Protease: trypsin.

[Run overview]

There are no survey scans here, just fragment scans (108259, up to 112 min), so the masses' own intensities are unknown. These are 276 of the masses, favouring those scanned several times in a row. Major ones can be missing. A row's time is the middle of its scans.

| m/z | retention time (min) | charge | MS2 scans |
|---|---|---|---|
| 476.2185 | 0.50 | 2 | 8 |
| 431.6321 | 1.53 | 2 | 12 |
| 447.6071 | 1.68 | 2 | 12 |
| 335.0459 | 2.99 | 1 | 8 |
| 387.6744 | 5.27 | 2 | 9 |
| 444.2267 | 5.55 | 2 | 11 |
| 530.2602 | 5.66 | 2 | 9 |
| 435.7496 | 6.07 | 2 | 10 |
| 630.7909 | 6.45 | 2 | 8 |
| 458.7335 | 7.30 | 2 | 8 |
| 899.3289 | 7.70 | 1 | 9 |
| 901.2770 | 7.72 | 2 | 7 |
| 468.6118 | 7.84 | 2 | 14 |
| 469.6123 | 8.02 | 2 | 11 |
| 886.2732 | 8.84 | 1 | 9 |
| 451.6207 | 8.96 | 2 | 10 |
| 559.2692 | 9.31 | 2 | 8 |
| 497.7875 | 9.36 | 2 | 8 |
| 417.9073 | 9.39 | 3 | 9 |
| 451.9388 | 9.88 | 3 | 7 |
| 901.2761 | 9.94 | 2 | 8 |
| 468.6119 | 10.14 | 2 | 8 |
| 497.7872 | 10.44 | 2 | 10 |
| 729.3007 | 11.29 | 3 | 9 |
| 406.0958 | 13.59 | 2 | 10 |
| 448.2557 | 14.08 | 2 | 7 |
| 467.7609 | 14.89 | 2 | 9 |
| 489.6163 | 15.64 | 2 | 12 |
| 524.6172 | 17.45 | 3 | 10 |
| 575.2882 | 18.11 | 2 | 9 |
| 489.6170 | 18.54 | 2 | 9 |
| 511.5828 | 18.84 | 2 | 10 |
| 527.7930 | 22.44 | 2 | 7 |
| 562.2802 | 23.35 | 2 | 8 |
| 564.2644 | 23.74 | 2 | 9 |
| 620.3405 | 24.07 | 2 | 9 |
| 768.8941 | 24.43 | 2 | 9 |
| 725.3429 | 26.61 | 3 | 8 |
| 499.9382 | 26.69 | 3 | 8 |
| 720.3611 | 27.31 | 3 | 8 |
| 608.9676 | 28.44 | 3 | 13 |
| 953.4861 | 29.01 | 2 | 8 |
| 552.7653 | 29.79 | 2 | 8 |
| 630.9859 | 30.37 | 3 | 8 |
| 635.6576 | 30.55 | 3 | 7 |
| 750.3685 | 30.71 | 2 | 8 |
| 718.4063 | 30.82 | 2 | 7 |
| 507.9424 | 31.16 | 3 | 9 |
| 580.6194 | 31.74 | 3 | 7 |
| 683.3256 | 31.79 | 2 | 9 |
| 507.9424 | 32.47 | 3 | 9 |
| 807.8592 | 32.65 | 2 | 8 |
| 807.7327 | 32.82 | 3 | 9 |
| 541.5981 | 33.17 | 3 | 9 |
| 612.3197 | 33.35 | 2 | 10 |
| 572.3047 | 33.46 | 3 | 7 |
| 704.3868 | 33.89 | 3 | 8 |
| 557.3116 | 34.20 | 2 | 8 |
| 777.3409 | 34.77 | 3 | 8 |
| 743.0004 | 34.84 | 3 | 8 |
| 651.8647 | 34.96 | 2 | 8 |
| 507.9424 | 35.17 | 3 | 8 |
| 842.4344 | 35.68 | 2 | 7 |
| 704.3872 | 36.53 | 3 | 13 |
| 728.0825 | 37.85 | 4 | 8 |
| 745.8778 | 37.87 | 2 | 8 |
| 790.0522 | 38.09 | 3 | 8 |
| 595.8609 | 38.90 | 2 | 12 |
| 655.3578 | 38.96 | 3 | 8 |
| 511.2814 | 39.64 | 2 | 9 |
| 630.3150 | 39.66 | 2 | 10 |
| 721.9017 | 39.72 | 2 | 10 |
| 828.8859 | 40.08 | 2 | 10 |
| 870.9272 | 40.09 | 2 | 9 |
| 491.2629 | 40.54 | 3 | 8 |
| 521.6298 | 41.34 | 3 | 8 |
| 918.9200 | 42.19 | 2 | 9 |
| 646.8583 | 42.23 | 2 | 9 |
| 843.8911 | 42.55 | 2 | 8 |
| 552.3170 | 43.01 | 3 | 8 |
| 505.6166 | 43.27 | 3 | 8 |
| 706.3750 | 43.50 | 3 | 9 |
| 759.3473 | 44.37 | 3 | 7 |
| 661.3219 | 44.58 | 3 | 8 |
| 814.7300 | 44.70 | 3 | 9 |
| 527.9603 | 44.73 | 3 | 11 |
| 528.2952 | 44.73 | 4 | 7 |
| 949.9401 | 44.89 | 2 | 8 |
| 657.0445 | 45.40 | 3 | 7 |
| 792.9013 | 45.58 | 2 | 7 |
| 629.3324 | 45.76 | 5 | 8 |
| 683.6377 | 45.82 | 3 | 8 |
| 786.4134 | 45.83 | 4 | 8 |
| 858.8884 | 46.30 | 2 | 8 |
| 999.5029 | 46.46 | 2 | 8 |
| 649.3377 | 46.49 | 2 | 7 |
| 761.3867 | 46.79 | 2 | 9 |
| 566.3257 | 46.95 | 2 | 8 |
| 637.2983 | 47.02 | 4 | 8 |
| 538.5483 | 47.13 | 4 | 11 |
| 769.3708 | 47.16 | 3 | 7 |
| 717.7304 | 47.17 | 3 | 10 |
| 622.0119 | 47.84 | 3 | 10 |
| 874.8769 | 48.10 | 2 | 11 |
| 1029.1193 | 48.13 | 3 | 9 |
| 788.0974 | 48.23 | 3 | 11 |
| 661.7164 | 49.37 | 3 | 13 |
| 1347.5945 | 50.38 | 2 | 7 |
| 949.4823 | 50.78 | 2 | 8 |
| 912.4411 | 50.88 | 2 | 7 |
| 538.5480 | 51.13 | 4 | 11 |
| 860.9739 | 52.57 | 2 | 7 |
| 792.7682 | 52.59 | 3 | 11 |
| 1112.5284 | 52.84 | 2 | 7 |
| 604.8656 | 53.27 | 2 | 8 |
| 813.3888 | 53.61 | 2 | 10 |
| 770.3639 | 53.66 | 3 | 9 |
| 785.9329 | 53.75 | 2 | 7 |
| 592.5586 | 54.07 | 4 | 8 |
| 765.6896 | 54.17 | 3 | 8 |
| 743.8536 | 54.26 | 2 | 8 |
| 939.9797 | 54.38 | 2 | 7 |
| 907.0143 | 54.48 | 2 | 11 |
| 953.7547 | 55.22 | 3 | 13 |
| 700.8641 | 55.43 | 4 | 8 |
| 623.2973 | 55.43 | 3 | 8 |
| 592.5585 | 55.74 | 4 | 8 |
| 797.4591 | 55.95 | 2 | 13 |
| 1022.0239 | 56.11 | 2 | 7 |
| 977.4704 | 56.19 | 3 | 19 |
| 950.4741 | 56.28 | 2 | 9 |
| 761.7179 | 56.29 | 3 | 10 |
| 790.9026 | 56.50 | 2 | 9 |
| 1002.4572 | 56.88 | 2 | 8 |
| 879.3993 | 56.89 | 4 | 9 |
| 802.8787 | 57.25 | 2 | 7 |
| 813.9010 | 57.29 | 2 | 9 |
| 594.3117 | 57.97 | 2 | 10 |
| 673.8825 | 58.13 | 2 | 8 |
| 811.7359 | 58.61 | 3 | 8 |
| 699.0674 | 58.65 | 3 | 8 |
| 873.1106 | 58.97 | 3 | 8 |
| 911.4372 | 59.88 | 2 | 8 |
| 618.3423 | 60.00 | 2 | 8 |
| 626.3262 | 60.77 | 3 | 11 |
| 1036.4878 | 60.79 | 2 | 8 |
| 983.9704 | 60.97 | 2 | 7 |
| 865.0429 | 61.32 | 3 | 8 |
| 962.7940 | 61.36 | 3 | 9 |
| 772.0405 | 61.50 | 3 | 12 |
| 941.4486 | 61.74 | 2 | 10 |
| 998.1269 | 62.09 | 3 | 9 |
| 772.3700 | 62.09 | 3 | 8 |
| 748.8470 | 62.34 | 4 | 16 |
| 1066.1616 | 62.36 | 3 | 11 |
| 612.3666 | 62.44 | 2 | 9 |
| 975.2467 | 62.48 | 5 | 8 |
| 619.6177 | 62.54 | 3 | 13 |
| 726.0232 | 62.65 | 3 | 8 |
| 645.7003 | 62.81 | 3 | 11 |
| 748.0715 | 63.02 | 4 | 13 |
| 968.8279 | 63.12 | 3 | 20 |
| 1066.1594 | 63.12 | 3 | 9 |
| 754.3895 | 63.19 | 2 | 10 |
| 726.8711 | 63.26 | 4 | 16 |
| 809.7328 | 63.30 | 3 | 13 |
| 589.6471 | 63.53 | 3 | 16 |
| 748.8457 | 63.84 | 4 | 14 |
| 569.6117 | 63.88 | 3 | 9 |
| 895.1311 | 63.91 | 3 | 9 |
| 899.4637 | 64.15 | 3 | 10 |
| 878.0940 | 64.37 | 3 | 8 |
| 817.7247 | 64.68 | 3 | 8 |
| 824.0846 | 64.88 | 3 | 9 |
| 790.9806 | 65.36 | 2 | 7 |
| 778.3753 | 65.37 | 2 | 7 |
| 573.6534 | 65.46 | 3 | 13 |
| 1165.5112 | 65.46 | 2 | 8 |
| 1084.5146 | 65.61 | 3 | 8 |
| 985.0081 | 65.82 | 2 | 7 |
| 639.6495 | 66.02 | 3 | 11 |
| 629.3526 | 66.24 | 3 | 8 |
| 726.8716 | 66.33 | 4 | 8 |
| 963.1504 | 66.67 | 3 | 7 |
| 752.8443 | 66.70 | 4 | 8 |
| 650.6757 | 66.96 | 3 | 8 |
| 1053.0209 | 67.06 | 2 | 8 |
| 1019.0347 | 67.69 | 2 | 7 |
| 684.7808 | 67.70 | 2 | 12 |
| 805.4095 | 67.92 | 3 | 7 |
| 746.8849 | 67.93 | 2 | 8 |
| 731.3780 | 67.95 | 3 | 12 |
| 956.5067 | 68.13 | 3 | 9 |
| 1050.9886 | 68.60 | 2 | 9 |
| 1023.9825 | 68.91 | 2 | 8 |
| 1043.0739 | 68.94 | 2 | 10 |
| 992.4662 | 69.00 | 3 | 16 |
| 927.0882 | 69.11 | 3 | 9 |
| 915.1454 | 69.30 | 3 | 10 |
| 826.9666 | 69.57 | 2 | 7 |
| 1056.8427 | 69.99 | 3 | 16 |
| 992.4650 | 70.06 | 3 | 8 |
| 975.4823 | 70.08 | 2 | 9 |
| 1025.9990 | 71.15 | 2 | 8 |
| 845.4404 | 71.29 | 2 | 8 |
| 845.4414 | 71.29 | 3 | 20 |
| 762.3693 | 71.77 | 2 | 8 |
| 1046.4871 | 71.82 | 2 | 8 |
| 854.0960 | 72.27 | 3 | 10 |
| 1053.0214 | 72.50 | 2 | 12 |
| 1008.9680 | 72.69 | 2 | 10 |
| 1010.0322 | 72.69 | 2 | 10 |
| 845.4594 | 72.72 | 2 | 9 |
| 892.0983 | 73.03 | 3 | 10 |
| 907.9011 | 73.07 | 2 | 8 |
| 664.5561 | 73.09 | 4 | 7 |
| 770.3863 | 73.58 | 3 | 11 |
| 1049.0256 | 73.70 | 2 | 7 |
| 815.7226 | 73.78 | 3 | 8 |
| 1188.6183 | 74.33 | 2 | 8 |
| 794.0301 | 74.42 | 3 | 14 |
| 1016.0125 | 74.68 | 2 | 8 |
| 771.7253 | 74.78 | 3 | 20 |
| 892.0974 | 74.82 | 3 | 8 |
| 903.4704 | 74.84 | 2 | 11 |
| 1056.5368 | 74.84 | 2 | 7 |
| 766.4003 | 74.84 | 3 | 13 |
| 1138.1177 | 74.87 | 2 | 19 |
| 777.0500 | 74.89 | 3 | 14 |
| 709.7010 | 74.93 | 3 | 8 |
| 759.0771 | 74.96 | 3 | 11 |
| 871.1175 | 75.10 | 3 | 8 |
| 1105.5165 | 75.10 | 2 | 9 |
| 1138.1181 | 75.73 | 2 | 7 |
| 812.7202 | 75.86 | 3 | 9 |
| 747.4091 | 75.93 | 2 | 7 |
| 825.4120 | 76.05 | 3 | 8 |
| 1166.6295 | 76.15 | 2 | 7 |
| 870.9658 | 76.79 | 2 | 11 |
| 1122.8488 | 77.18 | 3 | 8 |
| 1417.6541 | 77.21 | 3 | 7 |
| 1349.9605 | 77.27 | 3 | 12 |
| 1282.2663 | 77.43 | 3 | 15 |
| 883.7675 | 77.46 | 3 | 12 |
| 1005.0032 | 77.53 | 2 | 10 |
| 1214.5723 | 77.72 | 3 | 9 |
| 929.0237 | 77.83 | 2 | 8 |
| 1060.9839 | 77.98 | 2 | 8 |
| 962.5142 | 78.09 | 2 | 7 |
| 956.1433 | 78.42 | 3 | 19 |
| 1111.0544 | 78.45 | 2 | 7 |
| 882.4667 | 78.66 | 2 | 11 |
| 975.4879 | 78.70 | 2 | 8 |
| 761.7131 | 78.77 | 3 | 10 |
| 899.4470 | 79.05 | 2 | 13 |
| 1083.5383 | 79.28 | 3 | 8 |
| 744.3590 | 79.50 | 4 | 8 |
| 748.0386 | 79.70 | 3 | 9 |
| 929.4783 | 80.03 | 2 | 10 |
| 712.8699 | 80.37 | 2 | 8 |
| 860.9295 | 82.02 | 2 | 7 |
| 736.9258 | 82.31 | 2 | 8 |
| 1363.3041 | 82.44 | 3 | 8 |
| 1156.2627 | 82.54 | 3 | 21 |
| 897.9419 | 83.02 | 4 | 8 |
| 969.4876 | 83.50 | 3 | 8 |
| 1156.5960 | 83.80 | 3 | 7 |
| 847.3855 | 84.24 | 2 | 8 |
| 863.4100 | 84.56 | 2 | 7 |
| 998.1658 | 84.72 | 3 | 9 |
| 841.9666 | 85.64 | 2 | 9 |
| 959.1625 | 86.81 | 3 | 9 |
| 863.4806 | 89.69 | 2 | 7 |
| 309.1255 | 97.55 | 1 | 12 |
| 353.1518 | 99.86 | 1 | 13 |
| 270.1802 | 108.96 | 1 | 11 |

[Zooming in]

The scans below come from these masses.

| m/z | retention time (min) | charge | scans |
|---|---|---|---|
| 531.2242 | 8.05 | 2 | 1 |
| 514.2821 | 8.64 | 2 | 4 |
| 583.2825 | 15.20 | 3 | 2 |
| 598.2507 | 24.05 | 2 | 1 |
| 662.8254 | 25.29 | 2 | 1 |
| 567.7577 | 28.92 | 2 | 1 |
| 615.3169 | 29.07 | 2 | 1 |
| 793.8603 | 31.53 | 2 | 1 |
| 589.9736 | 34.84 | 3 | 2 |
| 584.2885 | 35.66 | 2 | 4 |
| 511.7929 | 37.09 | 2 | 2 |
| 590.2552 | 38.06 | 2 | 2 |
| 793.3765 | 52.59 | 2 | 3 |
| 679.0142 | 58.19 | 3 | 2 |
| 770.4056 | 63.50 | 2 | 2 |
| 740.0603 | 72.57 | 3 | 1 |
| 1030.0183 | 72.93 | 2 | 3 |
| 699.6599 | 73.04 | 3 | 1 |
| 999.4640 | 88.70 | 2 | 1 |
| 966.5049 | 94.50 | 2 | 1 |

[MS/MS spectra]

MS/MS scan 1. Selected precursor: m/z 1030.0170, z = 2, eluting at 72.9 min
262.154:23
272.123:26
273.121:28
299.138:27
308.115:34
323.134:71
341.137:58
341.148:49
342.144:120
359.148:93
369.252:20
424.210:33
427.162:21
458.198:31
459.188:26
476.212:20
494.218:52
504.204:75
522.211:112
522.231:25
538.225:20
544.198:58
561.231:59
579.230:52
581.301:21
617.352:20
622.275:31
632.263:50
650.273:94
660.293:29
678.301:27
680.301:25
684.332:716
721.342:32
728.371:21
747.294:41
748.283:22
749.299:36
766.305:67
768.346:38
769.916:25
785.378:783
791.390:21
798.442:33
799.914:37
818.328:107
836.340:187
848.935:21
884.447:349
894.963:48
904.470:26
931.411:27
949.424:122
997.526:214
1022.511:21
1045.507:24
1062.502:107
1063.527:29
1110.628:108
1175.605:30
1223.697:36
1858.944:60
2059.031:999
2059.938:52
Peak identities:
mz,ion
424.210,y3
684.332,y5
785.378,y6
884.447,y7
997.526,y8
1110.628,y9
1223.697,y10
1858.944,y17
272.123,b3
359.148,b4
522.211,b5
579.230,b6
650.273,b7
836.340,b9
949.424,b10
1062.502,b11
1175.605,b12
768.346,y6-NH3
341.148,b4-H2O
504.204,b5-H2O
561.231,b6-H2O
632.263,b7-H2O
747.294,b8-H2O
818.328,b9-H2O
931.411,b10-H2O
494.218,a5
622.275,a7
2059.031,precursor
538.225,internal PYYN
Peptide: EAASYGADALLIVTPYYNK
Estimated confidence: 99%

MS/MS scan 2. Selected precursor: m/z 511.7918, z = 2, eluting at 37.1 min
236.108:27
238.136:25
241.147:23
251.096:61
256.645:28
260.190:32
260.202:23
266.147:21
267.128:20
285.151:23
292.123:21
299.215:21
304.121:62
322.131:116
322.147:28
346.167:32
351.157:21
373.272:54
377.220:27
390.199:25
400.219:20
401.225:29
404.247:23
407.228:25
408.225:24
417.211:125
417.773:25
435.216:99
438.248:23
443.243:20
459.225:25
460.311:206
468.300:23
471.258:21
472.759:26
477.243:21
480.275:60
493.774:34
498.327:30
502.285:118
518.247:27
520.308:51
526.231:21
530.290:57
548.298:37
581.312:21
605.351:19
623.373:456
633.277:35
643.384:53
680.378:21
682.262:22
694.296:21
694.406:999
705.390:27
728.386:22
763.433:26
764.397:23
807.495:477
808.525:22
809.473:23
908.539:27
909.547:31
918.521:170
Peak identities:
mz,ion
260.202,y2
373.272,y3
460.311,y4
623.373,y5
694.406,y6
807.495,y7
404.247,y7 2+
908.539,y8
400.219,b4
605.351,y5-H2O
633.277,b6-NH3
909.547,y8 isotope
Peptide: NTIAYSILK
Estimated confidence: 90%

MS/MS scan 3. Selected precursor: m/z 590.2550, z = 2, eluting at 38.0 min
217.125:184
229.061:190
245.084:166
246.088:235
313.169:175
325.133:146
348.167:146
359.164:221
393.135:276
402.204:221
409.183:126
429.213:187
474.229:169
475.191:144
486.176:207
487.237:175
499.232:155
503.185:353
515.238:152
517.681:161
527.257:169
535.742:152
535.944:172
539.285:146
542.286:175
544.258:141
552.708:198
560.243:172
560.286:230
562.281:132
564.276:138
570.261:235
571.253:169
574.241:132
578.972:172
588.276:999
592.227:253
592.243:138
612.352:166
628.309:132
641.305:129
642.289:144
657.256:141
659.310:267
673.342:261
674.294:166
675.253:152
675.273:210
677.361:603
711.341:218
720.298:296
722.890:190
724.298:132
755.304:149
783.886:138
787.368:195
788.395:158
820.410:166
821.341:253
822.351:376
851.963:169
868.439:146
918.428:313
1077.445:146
Peak identities:
mz,ion
393.135,y4
592.243,y6
720.298,y8
821.341,y9
246.088,b2
588.276,b6
659.310,b7
787.368,b8
918.428,b9
503.185,y5-H2O
229.061,b2-NH3
499.232,b5-H2O
570.261,b6-H2O
571.253,b6-NH3
641.305,b7-H2O
642.289,b7-NH3
560.286,a6
Peptide: NMITGAAQMDGA
Estimated confidence: 99%

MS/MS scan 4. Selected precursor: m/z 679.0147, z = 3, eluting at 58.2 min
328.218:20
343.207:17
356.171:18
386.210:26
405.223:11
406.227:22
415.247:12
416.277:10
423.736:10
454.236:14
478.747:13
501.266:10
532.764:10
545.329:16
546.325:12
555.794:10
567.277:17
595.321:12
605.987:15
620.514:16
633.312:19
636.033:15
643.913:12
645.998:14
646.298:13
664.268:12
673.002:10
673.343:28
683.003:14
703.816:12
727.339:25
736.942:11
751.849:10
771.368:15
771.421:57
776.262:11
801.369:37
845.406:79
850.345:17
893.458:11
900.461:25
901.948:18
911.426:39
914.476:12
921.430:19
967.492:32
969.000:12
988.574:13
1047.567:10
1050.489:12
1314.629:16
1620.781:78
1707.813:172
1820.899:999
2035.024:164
Peak identities:
mz,ion
416.277,y4
545.329,y5
771.421,y7
386.210,y7 2+
900.461,y8
1620.781,y14
1707.813,y15
1820.899,y16
967.492,y17 2+
328.218,b3
415.247,b4
405.223,b8 2+
845.406,y15-H2O 2+
901.948,y16-H2O 2+
801.369,b14-H2O 2+
673.002,precursor-H2O 3+
673.343,precursor-NH3 3+
2035.024,precursor
Peptide: TILSGIHSYYEPEELVGK
Estimated confidence: 90%

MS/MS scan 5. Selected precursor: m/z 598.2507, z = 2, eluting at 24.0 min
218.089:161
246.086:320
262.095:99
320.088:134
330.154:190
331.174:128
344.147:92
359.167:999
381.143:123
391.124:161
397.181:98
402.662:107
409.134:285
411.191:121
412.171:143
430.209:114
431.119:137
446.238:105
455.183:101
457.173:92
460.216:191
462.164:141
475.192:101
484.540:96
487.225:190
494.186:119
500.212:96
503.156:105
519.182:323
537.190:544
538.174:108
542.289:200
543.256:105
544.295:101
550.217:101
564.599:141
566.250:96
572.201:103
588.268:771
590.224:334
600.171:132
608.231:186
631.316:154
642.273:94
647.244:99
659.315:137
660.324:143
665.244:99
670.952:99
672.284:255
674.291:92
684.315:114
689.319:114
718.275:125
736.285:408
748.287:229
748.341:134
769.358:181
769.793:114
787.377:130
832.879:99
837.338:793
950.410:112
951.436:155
Compared with scan 3, the neutral mass is about 15.99 Da heavier. Shared peaks include scan 3's b2, b6, b7 and b8. Shifted by that mass: scan 3's y4 to 409.134, y6 to 608.231, y8 to 736.285, y9 to 837.338.
Peak identities:
mz,ion
409.134,y4
537.190,y5
608.231,y6
736.285,y8
837.338,y9
950.410,y10
246.086,b2
359.167,b3
460.216,b4
588.268,b6
659.315,b7
787.377,b8
391.124,y4-H2O
519.182,y5-H2O
590.224,y6-H2O
672.284,y8-CH4SO
718.275,y8-H2O
500.212,b5-NH3
642.273,b7-NH3
769.358,b8-H2O
331.174,a3
631.316,a7
566.250,precursor-CH4SO 2+
320.088,internal M[Oxidation]DG
462.164,internal AQM[Oxidation]D
Peptide: NMITGAAQM[Oxidation]DGA
Estimated confidence: 99%

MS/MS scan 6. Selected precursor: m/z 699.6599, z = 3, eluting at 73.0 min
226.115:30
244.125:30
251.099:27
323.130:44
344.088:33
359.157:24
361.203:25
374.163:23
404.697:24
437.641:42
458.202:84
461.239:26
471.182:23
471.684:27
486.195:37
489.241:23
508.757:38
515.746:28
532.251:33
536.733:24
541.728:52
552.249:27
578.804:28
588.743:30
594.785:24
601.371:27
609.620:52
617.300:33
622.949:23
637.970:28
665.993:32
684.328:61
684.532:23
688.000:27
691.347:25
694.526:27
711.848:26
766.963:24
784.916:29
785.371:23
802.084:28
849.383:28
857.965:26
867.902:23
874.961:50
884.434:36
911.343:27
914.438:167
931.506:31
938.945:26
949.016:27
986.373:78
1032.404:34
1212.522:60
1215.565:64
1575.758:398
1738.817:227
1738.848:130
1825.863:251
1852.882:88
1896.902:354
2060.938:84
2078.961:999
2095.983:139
Peak identities: none made
Peptide: no confident match

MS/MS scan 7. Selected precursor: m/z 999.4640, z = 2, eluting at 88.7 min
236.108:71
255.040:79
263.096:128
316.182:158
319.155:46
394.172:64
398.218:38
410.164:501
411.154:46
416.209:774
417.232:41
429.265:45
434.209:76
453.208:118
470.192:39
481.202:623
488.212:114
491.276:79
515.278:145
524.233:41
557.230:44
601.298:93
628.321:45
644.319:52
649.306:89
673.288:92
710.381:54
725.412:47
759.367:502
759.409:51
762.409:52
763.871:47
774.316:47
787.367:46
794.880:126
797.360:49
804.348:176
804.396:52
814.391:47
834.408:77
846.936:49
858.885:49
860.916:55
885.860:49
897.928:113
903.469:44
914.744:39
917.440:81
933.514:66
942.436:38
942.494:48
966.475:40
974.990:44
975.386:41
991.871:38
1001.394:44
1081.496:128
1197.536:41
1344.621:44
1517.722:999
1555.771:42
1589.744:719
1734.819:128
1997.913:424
Peak identities:
mz,ion
319.155,y3
416.209,y4
515.278,y5
644.319,y6
804.348,y7
917.440,y8
1517.722,y14
759.367,y14 2+
794.880,y15 2+
263.096,b2
410.164,b3
481.202,b4
649.306,b6
1081.496,b10
453.208,a4
1997.913,precursor
488.212,internal PAFGD
Peptide: DFFAPAFGDIIC[Carbamidomethyl]EVPDGK
Estimated confidence: 99%

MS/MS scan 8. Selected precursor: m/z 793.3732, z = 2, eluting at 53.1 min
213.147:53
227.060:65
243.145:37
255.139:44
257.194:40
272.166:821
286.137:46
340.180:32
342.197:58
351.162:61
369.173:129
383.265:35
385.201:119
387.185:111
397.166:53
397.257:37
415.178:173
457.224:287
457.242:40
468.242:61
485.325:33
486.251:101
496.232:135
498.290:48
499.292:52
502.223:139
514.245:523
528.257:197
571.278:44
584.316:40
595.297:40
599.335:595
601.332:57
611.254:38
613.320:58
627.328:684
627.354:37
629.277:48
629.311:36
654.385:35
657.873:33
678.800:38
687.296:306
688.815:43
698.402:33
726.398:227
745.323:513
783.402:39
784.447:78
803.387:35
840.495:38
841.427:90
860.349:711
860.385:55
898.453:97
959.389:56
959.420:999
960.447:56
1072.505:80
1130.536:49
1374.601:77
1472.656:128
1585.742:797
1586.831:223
Peak identities:
mz,ion
272.166,y2
502.223,y4
745.323,y6
860.349,y7
959.420,y8
1072.505,y9
687.296,y12 2+
1472.656,y13
342.197,b3
457.224,b4
514.245,b5
627.328,b6
726.398,b7
841.427,b8
898.453,b9
255.139,y2-NH3
678.800,y12-NH3 2+
496.232,b5-H2O
486.251,a5
599.335,a6
698.402,a7
1585.742,precursor
286.137,internal DGI
415.178,internal EDGI
Peptide: LVEDGIVDGWDDPR
Estimated confidence: 99%

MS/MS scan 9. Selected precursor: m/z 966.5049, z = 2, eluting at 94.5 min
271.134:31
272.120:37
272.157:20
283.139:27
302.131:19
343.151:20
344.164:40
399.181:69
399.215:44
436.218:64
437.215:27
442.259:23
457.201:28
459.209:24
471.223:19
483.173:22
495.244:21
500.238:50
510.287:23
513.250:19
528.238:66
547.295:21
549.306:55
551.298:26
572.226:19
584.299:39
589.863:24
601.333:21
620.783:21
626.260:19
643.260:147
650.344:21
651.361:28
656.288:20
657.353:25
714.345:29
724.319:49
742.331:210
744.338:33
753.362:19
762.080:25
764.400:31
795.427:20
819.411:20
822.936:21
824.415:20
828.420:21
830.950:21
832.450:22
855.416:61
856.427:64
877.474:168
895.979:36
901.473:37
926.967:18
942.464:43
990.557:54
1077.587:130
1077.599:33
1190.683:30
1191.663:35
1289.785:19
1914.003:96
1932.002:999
Peak identities:
mz,ion
436.218,y4
549.306,y5
650.344,y6
764.400,y7
877.474,y8
990.557,y9
1077.599,y10
1190.683,y11
795.427,y16 2+
830.950,y17 2+
272.120,b3
457.201,b6
528.238,b7
643.260,b8
742.331,b9
855.416,b10
942.464,b11
724.319,b9-H2O
1932.002,precursor
272.157,internal LTG
856.427,b10 isotope
Peptide: AAEAGGADVLSLINTLTGMK
Estimated confidence: 99%

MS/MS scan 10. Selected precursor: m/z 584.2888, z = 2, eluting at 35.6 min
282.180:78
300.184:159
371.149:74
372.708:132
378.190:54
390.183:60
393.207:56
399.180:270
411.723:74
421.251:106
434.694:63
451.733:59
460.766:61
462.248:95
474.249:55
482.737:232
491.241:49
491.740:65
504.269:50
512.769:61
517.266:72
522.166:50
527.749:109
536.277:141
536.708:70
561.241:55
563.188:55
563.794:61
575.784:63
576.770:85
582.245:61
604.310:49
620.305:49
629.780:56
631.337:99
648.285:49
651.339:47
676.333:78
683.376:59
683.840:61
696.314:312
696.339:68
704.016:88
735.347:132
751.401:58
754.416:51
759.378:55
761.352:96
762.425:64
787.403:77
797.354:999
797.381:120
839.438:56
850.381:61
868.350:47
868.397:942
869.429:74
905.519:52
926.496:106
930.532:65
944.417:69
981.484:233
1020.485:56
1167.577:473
Peak identities:
mz,ion
421.251,y3
536.277,y4
696.314,y5
797.354,y6
399.180,y6 2+
868.397,y7
434.694,y7 2+
981.484,y8
491.241,y8 2+
850.381,y7-H2O
282.180,b3-H2O
1167.577,precursor
Peptide: SVIATC[Carbamidomethyl]DFVR
Estimated confidence: 99%

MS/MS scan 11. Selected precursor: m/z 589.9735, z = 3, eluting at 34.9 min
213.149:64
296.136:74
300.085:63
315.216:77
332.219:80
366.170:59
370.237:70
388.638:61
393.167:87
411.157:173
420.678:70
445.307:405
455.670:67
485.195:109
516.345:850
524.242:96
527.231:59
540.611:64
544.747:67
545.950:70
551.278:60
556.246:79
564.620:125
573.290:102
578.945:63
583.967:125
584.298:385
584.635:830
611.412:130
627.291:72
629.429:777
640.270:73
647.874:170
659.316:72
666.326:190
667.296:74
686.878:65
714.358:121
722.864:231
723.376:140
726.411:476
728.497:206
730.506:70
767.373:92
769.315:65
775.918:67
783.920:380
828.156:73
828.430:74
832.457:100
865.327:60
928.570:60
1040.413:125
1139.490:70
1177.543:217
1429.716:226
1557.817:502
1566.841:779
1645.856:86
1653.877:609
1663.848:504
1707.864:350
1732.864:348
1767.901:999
Peak identities:
mz,ion
445.307,y4
516.345,y5
629.429,y6
315.216,y6 2+
728.497,y7
928.570,y9
726.411,y14 2+
1566.841,y15
783.920,y15 2+
1653.877,y16
420.678,b8 2+
485.195,b9 2+
1040.413,b10
1139.490,b11
300.085,b3-NH3
583.967,precursor-H2O 3+
584.298,precursor-NH3 3+
1767.901,precursor
411.157,internal DGTH
Peptide: NSDGTHLDEAVLALGKK
Estimated confidence: 99%

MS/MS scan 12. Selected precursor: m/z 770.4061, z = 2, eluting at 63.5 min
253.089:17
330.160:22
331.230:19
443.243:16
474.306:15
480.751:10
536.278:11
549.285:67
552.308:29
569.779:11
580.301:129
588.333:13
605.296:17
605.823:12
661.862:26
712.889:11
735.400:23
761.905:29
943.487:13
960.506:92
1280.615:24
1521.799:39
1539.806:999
Peak identities:
mz,ion
331.230,y3
588.333,y6
735.400,y7
960.506,y9
480.751,y9 2+
549.285,y10 2+
605.823,y11 2+
712.889,y13 2+
330.160,b3
443.243,b4
580.301,b5
569.779,b10 2+
605.296,b11 2+
1280.615,b12
943.487,y9-NH3
552.308,a5
761.905,precursor-NH3 2+
1539.806,precursor
Peptide: DTLLHPQFDAAALK
Estimated confidence: 99%

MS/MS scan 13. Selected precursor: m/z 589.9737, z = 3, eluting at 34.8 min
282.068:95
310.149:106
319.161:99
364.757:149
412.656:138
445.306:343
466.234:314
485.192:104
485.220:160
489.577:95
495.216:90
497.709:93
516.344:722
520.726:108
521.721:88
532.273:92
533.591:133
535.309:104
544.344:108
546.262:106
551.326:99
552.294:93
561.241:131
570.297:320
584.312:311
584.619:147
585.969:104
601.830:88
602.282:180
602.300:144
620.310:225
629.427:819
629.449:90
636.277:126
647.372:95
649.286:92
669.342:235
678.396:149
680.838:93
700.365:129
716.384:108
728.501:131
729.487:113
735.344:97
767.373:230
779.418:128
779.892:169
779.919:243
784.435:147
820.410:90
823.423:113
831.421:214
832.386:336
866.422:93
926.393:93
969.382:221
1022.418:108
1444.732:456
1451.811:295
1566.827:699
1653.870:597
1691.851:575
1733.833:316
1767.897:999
The same precursor as scan 11 and at about the same time. Shared peaks include scan 11's b9 2+, y4, y5, y6, y7, y15 and y16.
Peak identities:
mz,ion
445.306,y4
516.344,y5
629.427,y6
728.501,y7
364.757,y7 2+
647.372,y12 2+
1451.811,y14
1566.827,y15
1653.870,y16
969.382,b9
485.192,b9 2+
1022.418,b10-H2O
561.241,b11-H2O 2+
584.312,precursor-NH3 3+
1767.897,precursor
495.216,internal HLDE
Peptide: NSDGTHLDEAVLALGKK
Estimated confidence: 99%

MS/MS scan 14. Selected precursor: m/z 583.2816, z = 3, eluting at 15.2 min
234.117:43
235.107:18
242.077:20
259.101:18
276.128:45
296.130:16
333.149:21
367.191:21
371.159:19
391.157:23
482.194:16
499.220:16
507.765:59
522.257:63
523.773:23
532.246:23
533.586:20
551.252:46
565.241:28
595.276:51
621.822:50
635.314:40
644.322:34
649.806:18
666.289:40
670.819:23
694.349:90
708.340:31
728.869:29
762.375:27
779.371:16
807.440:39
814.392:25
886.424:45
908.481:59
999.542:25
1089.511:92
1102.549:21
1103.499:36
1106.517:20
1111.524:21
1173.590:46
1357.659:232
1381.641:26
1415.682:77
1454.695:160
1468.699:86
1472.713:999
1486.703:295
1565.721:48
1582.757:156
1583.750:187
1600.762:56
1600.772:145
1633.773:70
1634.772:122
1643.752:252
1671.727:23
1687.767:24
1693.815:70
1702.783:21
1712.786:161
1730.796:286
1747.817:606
Peak identities:
mz,ion
367.191,y3
595.276,y5
694.349,y6
807.440,y7
908.481,y8
1102.549,y10
1173.590,y11
644.322,y12 2+
1415.682,y14
708.340,y14 2+
1472.713,y15
1600.772,y16
276.128,b2
333.149,b3
1381.641,b14
635.314,y12-H2O 2+
1454.695,y15-H2O
1582.757,y16-H2O
259.101,b2-NH3
1583.750,b16-H2O
296.130,internal GHT
Peptide: FQGGANAGHTIVNNYGK
Estimated confidence: 99%

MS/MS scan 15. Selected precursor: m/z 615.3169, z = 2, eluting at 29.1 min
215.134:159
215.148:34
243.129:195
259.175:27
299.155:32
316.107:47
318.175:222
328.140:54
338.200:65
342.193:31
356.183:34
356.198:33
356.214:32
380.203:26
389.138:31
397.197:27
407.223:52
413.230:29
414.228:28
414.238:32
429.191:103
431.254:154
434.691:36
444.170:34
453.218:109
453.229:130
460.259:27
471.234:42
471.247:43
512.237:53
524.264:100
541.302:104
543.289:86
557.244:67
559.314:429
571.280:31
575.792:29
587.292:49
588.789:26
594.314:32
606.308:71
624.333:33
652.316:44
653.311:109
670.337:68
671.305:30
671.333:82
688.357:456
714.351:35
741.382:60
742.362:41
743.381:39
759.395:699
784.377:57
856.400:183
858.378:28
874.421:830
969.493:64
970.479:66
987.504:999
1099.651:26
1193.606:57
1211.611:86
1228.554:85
Peak identities:
mz,ion
318.175,y3
431.254,y4
559.314,y5
688.357,y6
759.395,y7
380.203,y7 2+
874.421,y8
987.504,y9
243.129,b2
356.214,b3
471.247,b4
671.333,b6
414.238,y4-NH3
670.337,y6-H2O
741.382,y7-H2O
742.362,y7-NH3
856.400,y8-H2O
969.493,y9-H2O
970.479,y9-NH3
338.200,b3-H2O
453.229,b4-H2O
524.264,b5-H2O
653.311,b6-H2O
215.134,a2
606.308,precursor-H2O 2+
444.170,internal DAEQ
Peptide: EILDAEQLNGK
Estimated confidence: 99%

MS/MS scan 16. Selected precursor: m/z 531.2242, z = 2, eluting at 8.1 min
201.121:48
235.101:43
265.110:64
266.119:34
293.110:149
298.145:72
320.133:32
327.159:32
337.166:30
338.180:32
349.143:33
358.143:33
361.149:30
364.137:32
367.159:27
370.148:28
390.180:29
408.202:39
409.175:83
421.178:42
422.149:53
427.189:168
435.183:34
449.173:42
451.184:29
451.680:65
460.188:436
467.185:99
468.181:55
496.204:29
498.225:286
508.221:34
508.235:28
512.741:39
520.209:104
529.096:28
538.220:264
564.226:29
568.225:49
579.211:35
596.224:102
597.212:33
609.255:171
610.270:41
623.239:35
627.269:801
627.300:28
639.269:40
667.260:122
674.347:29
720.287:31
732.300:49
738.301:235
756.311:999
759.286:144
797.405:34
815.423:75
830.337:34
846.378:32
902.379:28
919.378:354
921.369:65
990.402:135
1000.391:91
Peak identities:
mz,ion
298.145,y3
427.189,y4
498.225,y5
627.269,y6
756.311,y7
919.378,y8
460.188,y8 2+
990.402,y9
435.183,b4
564.226,b5
451.184,b8 2+
409.175,y4-H2O
609.255,y6-H2O
738.301,y7-H2O
293.110,internal YE
422.149,internal YEE
467.185,internal EAEH
Peptide: AAYEEAEHAA
Estimated confidence: 99%

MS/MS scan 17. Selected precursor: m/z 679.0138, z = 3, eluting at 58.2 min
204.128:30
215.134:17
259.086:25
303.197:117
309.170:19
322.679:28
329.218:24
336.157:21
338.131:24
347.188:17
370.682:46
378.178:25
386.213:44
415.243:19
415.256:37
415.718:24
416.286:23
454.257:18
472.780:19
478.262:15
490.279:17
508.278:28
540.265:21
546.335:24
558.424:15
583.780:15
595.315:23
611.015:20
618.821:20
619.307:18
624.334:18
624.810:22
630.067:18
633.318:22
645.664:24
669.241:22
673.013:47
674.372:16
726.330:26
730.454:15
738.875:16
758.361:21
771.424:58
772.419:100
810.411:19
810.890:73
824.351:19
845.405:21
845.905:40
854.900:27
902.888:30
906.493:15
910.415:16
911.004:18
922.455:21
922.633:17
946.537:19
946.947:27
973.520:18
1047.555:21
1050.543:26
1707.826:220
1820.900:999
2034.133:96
The same precursor as scan 4 and at about the same time. Recurring here: scan 4's b4, y4, y7, y7 2+, y15 and y16.
Peak identities:
mz,ion
303.197,y3
416.286,y4
674.372,y6
771.424,y7
386.213,y7 2+
810.890,y14 2+
1707.826,y15
1820.900,y16
415.256,b4
845.405,y15-H2O 2+
845.905,y15-NH3 2+
673.013,precursor-H2O 3+
Peptide: TILSGIHSYYEPEELVGK
Estimated confidence: 90%

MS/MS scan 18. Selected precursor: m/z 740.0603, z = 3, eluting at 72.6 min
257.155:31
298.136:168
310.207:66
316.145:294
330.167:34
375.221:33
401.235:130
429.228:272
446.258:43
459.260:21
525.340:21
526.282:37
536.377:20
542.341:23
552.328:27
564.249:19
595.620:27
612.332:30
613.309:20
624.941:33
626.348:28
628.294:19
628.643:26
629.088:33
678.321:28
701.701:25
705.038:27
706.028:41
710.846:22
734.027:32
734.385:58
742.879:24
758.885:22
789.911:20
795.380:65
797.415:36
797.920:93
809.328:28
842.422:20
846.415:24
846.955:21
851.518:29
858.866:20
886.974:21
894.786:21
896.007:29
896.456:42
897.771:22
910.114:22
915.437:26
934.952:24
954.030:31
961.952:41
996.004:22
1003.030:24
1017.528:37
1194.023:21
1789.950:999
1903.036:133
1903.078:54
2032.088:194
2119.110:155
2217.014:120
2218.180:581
Peak identities:
mz,ion
375.221,y3
446.258,y4
795.380,y7
797.415,y14 2+
846.955,y15 2+
1789.950,y16
1903.036,y17
2032.088,y18
2119.110,y19
316.145,b3
429.228,b4
526.282,b5
851.518,b8
886.974,b16 2+
298.136,b3-H2O
401.235,a4
734.385,precursor-NH3 3+
2218.180,precursor
330.167,internal SEI
536.377,internal PVLIL
Peptide: VSEIPVLILSKEDYADALDK
Estimated confidence: 99%

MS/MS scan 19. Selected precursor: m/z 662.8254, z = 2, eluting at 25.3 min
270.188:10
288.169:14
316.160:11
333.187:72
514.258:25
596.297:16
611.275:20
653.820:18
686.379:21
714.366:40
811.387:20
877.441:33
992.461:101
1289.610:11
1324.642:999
Peak identities:
mz,ion
333.187,y2
611.275,y4
811.387,y6
270.188,b2
514.258,b4
714.366,b6
877.441,b7
992.461,b8
316.160,y2-NH3
686.379,a6
653.820,precursor-H2O 2+
1324.642,precursor
Peptide: LREDTVYDWK
Estimated confidence: 99%

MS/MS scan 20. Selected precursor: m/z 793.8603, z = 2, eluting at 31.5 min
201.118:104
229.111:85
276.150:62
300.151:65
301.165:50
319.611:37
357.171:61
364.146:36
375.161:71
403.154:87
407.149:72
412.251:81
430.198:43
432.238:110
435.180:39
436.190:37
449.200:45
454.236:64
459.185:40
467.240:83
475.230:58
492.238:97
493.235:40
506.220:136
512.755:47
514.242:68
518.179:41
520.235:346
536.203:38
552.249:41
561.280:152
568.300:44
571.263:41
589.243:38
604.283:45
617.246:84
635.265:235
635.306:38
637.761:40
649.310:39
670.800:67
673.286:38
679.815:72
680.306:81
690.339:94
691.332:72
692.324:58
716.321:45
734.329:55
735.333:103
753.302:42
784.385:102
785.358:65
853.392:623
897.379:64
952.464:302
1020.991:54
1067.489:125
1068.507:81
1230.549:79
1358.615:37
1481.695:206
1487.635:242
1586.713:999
Peak identities:
mz,ion
276.150,y2
432.238,y4
561.280,y5
690.339,y6
853.392,y7
952.464,y8
1067.489,y9
1230.549,y10
1358.615,y12
679.815,y12 2+
1487.635,y13
300.151,b3
357.171,b4
520.235,b5
635.265,b6
734.329,b7
897.379,b8
670.800,y12-H2O 2+
735.333,y13-H2O 2+
617.246,b6-H2O
716.321,b7-H2O
201.118,a2
492.238,a5
785.358,precursor-NH3 2+
1586.713,precursor
Peptide: VEAGYDVYEEGVEK
Estimated confidence: 99%

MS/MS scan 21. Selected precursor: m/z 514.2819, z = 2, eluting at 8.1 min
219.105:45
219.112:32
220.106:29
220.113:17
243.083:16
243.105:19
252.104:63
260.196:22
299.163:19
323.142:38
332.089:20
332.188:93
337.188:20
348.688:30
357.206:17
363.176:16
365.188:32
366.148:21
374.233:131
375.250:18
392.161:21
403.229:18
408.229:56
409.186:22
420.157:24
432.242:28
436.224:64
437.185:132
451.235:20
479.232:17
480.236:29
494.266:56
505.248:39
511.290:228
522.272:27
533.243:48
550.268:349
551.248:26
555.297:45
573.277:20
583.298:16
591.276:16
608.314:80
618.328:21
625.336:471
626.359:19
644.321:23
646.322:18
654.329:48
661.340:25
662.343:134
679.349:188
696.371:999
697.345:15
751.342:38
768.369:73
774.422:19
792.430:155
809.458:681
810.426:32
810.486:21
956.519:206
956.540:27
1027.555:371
Peak identities:
mz,ion
260.196,y2
374.233,y3
511.290,y4
625.336,y5
696.371,y6
348.688,y6 2+
809.458,y7
956.540,y8
219.112,b2
332.188,b3
403.229,b4
654.329,b6
768.369,b7
357.206,y3-NH3
494.266,y4-NH3
608.314,y5-NH3
679.349,y6-NH3
792.430,y7-NH3
751.342,b7-NH3
1027.555,precursor
323.142,internal ANH
365.188,internal HNI
366.148,internal NHN
436.224,internal IANH
437.185,internal ANHN
479.232,internal NHNI
Peptide: AFIANHNIK
Estimated confidence: 99%

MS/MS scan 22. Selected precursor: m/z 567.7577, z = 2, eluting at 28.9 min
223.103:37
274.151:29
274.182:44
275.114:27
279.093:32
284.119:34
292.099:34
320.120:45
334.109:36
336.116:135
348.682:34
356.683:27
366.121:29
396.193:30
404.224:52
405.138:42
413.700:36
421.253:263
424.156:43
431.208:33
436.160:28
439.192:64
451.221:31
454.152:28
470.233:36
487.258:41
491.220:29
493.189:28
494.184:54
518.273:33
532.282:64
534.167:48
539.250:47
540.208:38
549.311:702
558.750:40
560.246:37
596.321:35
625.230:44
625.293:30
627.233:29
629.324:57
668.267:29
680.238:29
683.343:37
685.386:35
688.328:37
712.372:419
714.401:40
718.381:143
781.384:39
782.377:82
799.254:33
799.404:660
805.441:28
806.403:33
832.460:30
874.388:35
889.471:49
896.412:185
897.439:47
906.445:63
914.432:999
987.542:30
Peak identities:
mz,ion
274.182,y2
421.253,y3
549.311,y4
712.372,y5
799.404,y6
914.432,y7
539.250,y8 2+
336.116,b3
404.224,y3-NH3
532.282,y4-NH3
782.377,y6-NH3
896.412,y7-H2O
405.138,b4-H2O
558.750,precursor-H2O 2+
279.093,internal YD
439.192,internal YQF
494.184,internal DSYQ
Peptide: GYDSYQFVR
Estimated confidence: 99%

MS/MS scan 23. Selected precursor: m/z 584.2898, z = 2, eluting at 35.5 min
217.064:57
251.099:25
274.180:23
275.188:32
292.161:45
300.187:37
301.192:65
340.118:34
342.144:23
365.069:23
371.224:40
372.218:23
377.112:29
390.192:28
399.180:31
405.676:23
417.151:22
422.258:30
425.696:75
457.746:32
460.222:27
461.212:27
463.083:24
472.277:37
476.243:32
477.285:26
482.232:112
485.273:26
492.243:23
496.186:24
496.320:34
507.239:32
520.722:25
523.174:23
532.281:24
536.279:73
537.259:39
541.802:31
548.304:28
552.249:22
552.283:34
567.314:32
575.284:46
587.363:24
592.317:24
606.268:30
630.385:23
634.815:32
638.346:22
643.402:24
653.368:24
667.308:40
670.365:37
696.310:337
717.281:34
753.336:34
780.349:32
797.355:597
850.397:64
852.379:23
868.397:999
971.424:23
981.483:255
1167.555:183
The same precursor as scan 10 and at about the same time. The peaks in common include that scan's y4, y5, y6, y6 2+, y7 and y8.
Peak identities:
mz,ion
536.279,y4
696.310,y5
797.355,y6
399.180,y6 2+
868.397,y7
981.483,y8
300.187,b3
371.224,b4
472.277,b5
780.349,y6-NH3
850.397,y7-H2O
425.696,y7-H2O 2+
482.232,y8-H2O 2+
575.284,precursor-H2O 2+
377.112,internal TC[Carbamidomethyl]D
Peptide: SVIATC[Carbamidomethyl]DFVR
Estimated confidence: 99%

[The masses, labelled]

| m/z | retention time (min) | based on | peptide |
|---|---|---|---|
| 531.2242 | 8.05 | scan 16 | AAYEEAEHAA |
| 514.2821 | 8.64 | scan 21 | AFIANHNIK |
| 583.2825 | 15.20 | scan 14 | FQGGANAGHTIVNNYGK |
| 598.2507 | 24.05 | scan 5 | NMITGAAQM[Oxidation]DGA |
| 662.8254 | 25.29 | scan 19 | LREDTVYDWK |
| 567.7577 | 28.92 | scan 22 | GYDSYQFVR |
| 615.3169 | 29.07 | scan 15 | EILDAEQLNGK |
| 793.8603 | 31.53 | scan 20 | VEAGYDVYEEGVEK |
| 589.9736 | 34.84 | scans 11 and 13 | NSDGTHLDEAVLALGKK |
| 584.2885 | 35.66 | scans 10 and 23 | SVIATC[Carbamidomethyl]DFVR |
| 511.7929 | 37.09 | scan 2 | NTIAYSILK |
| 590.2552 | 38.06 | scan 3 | NMITGAAQMDGA |
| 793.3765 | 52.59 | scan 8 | LVEDGIVDGWDDPR |
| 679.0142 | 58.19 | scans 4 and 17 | TILSGIHSYYEPEELVGK |
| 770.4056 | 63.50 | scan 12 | DTLLHPQFDAAALK |
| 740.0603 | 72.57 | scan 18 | VSEIPVLILSKEDYADALDK |
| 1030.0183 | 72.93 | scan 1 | EAASYGADALLIVTPYYNK |
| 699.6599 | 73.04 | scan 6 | unlabelled |
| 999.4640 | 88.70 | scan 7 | DFFAPAFGDIIC[Carbamidomethyl]EVPDGK |
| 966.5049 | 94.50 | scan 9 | AAEAGGADVLSLINTLTGMK |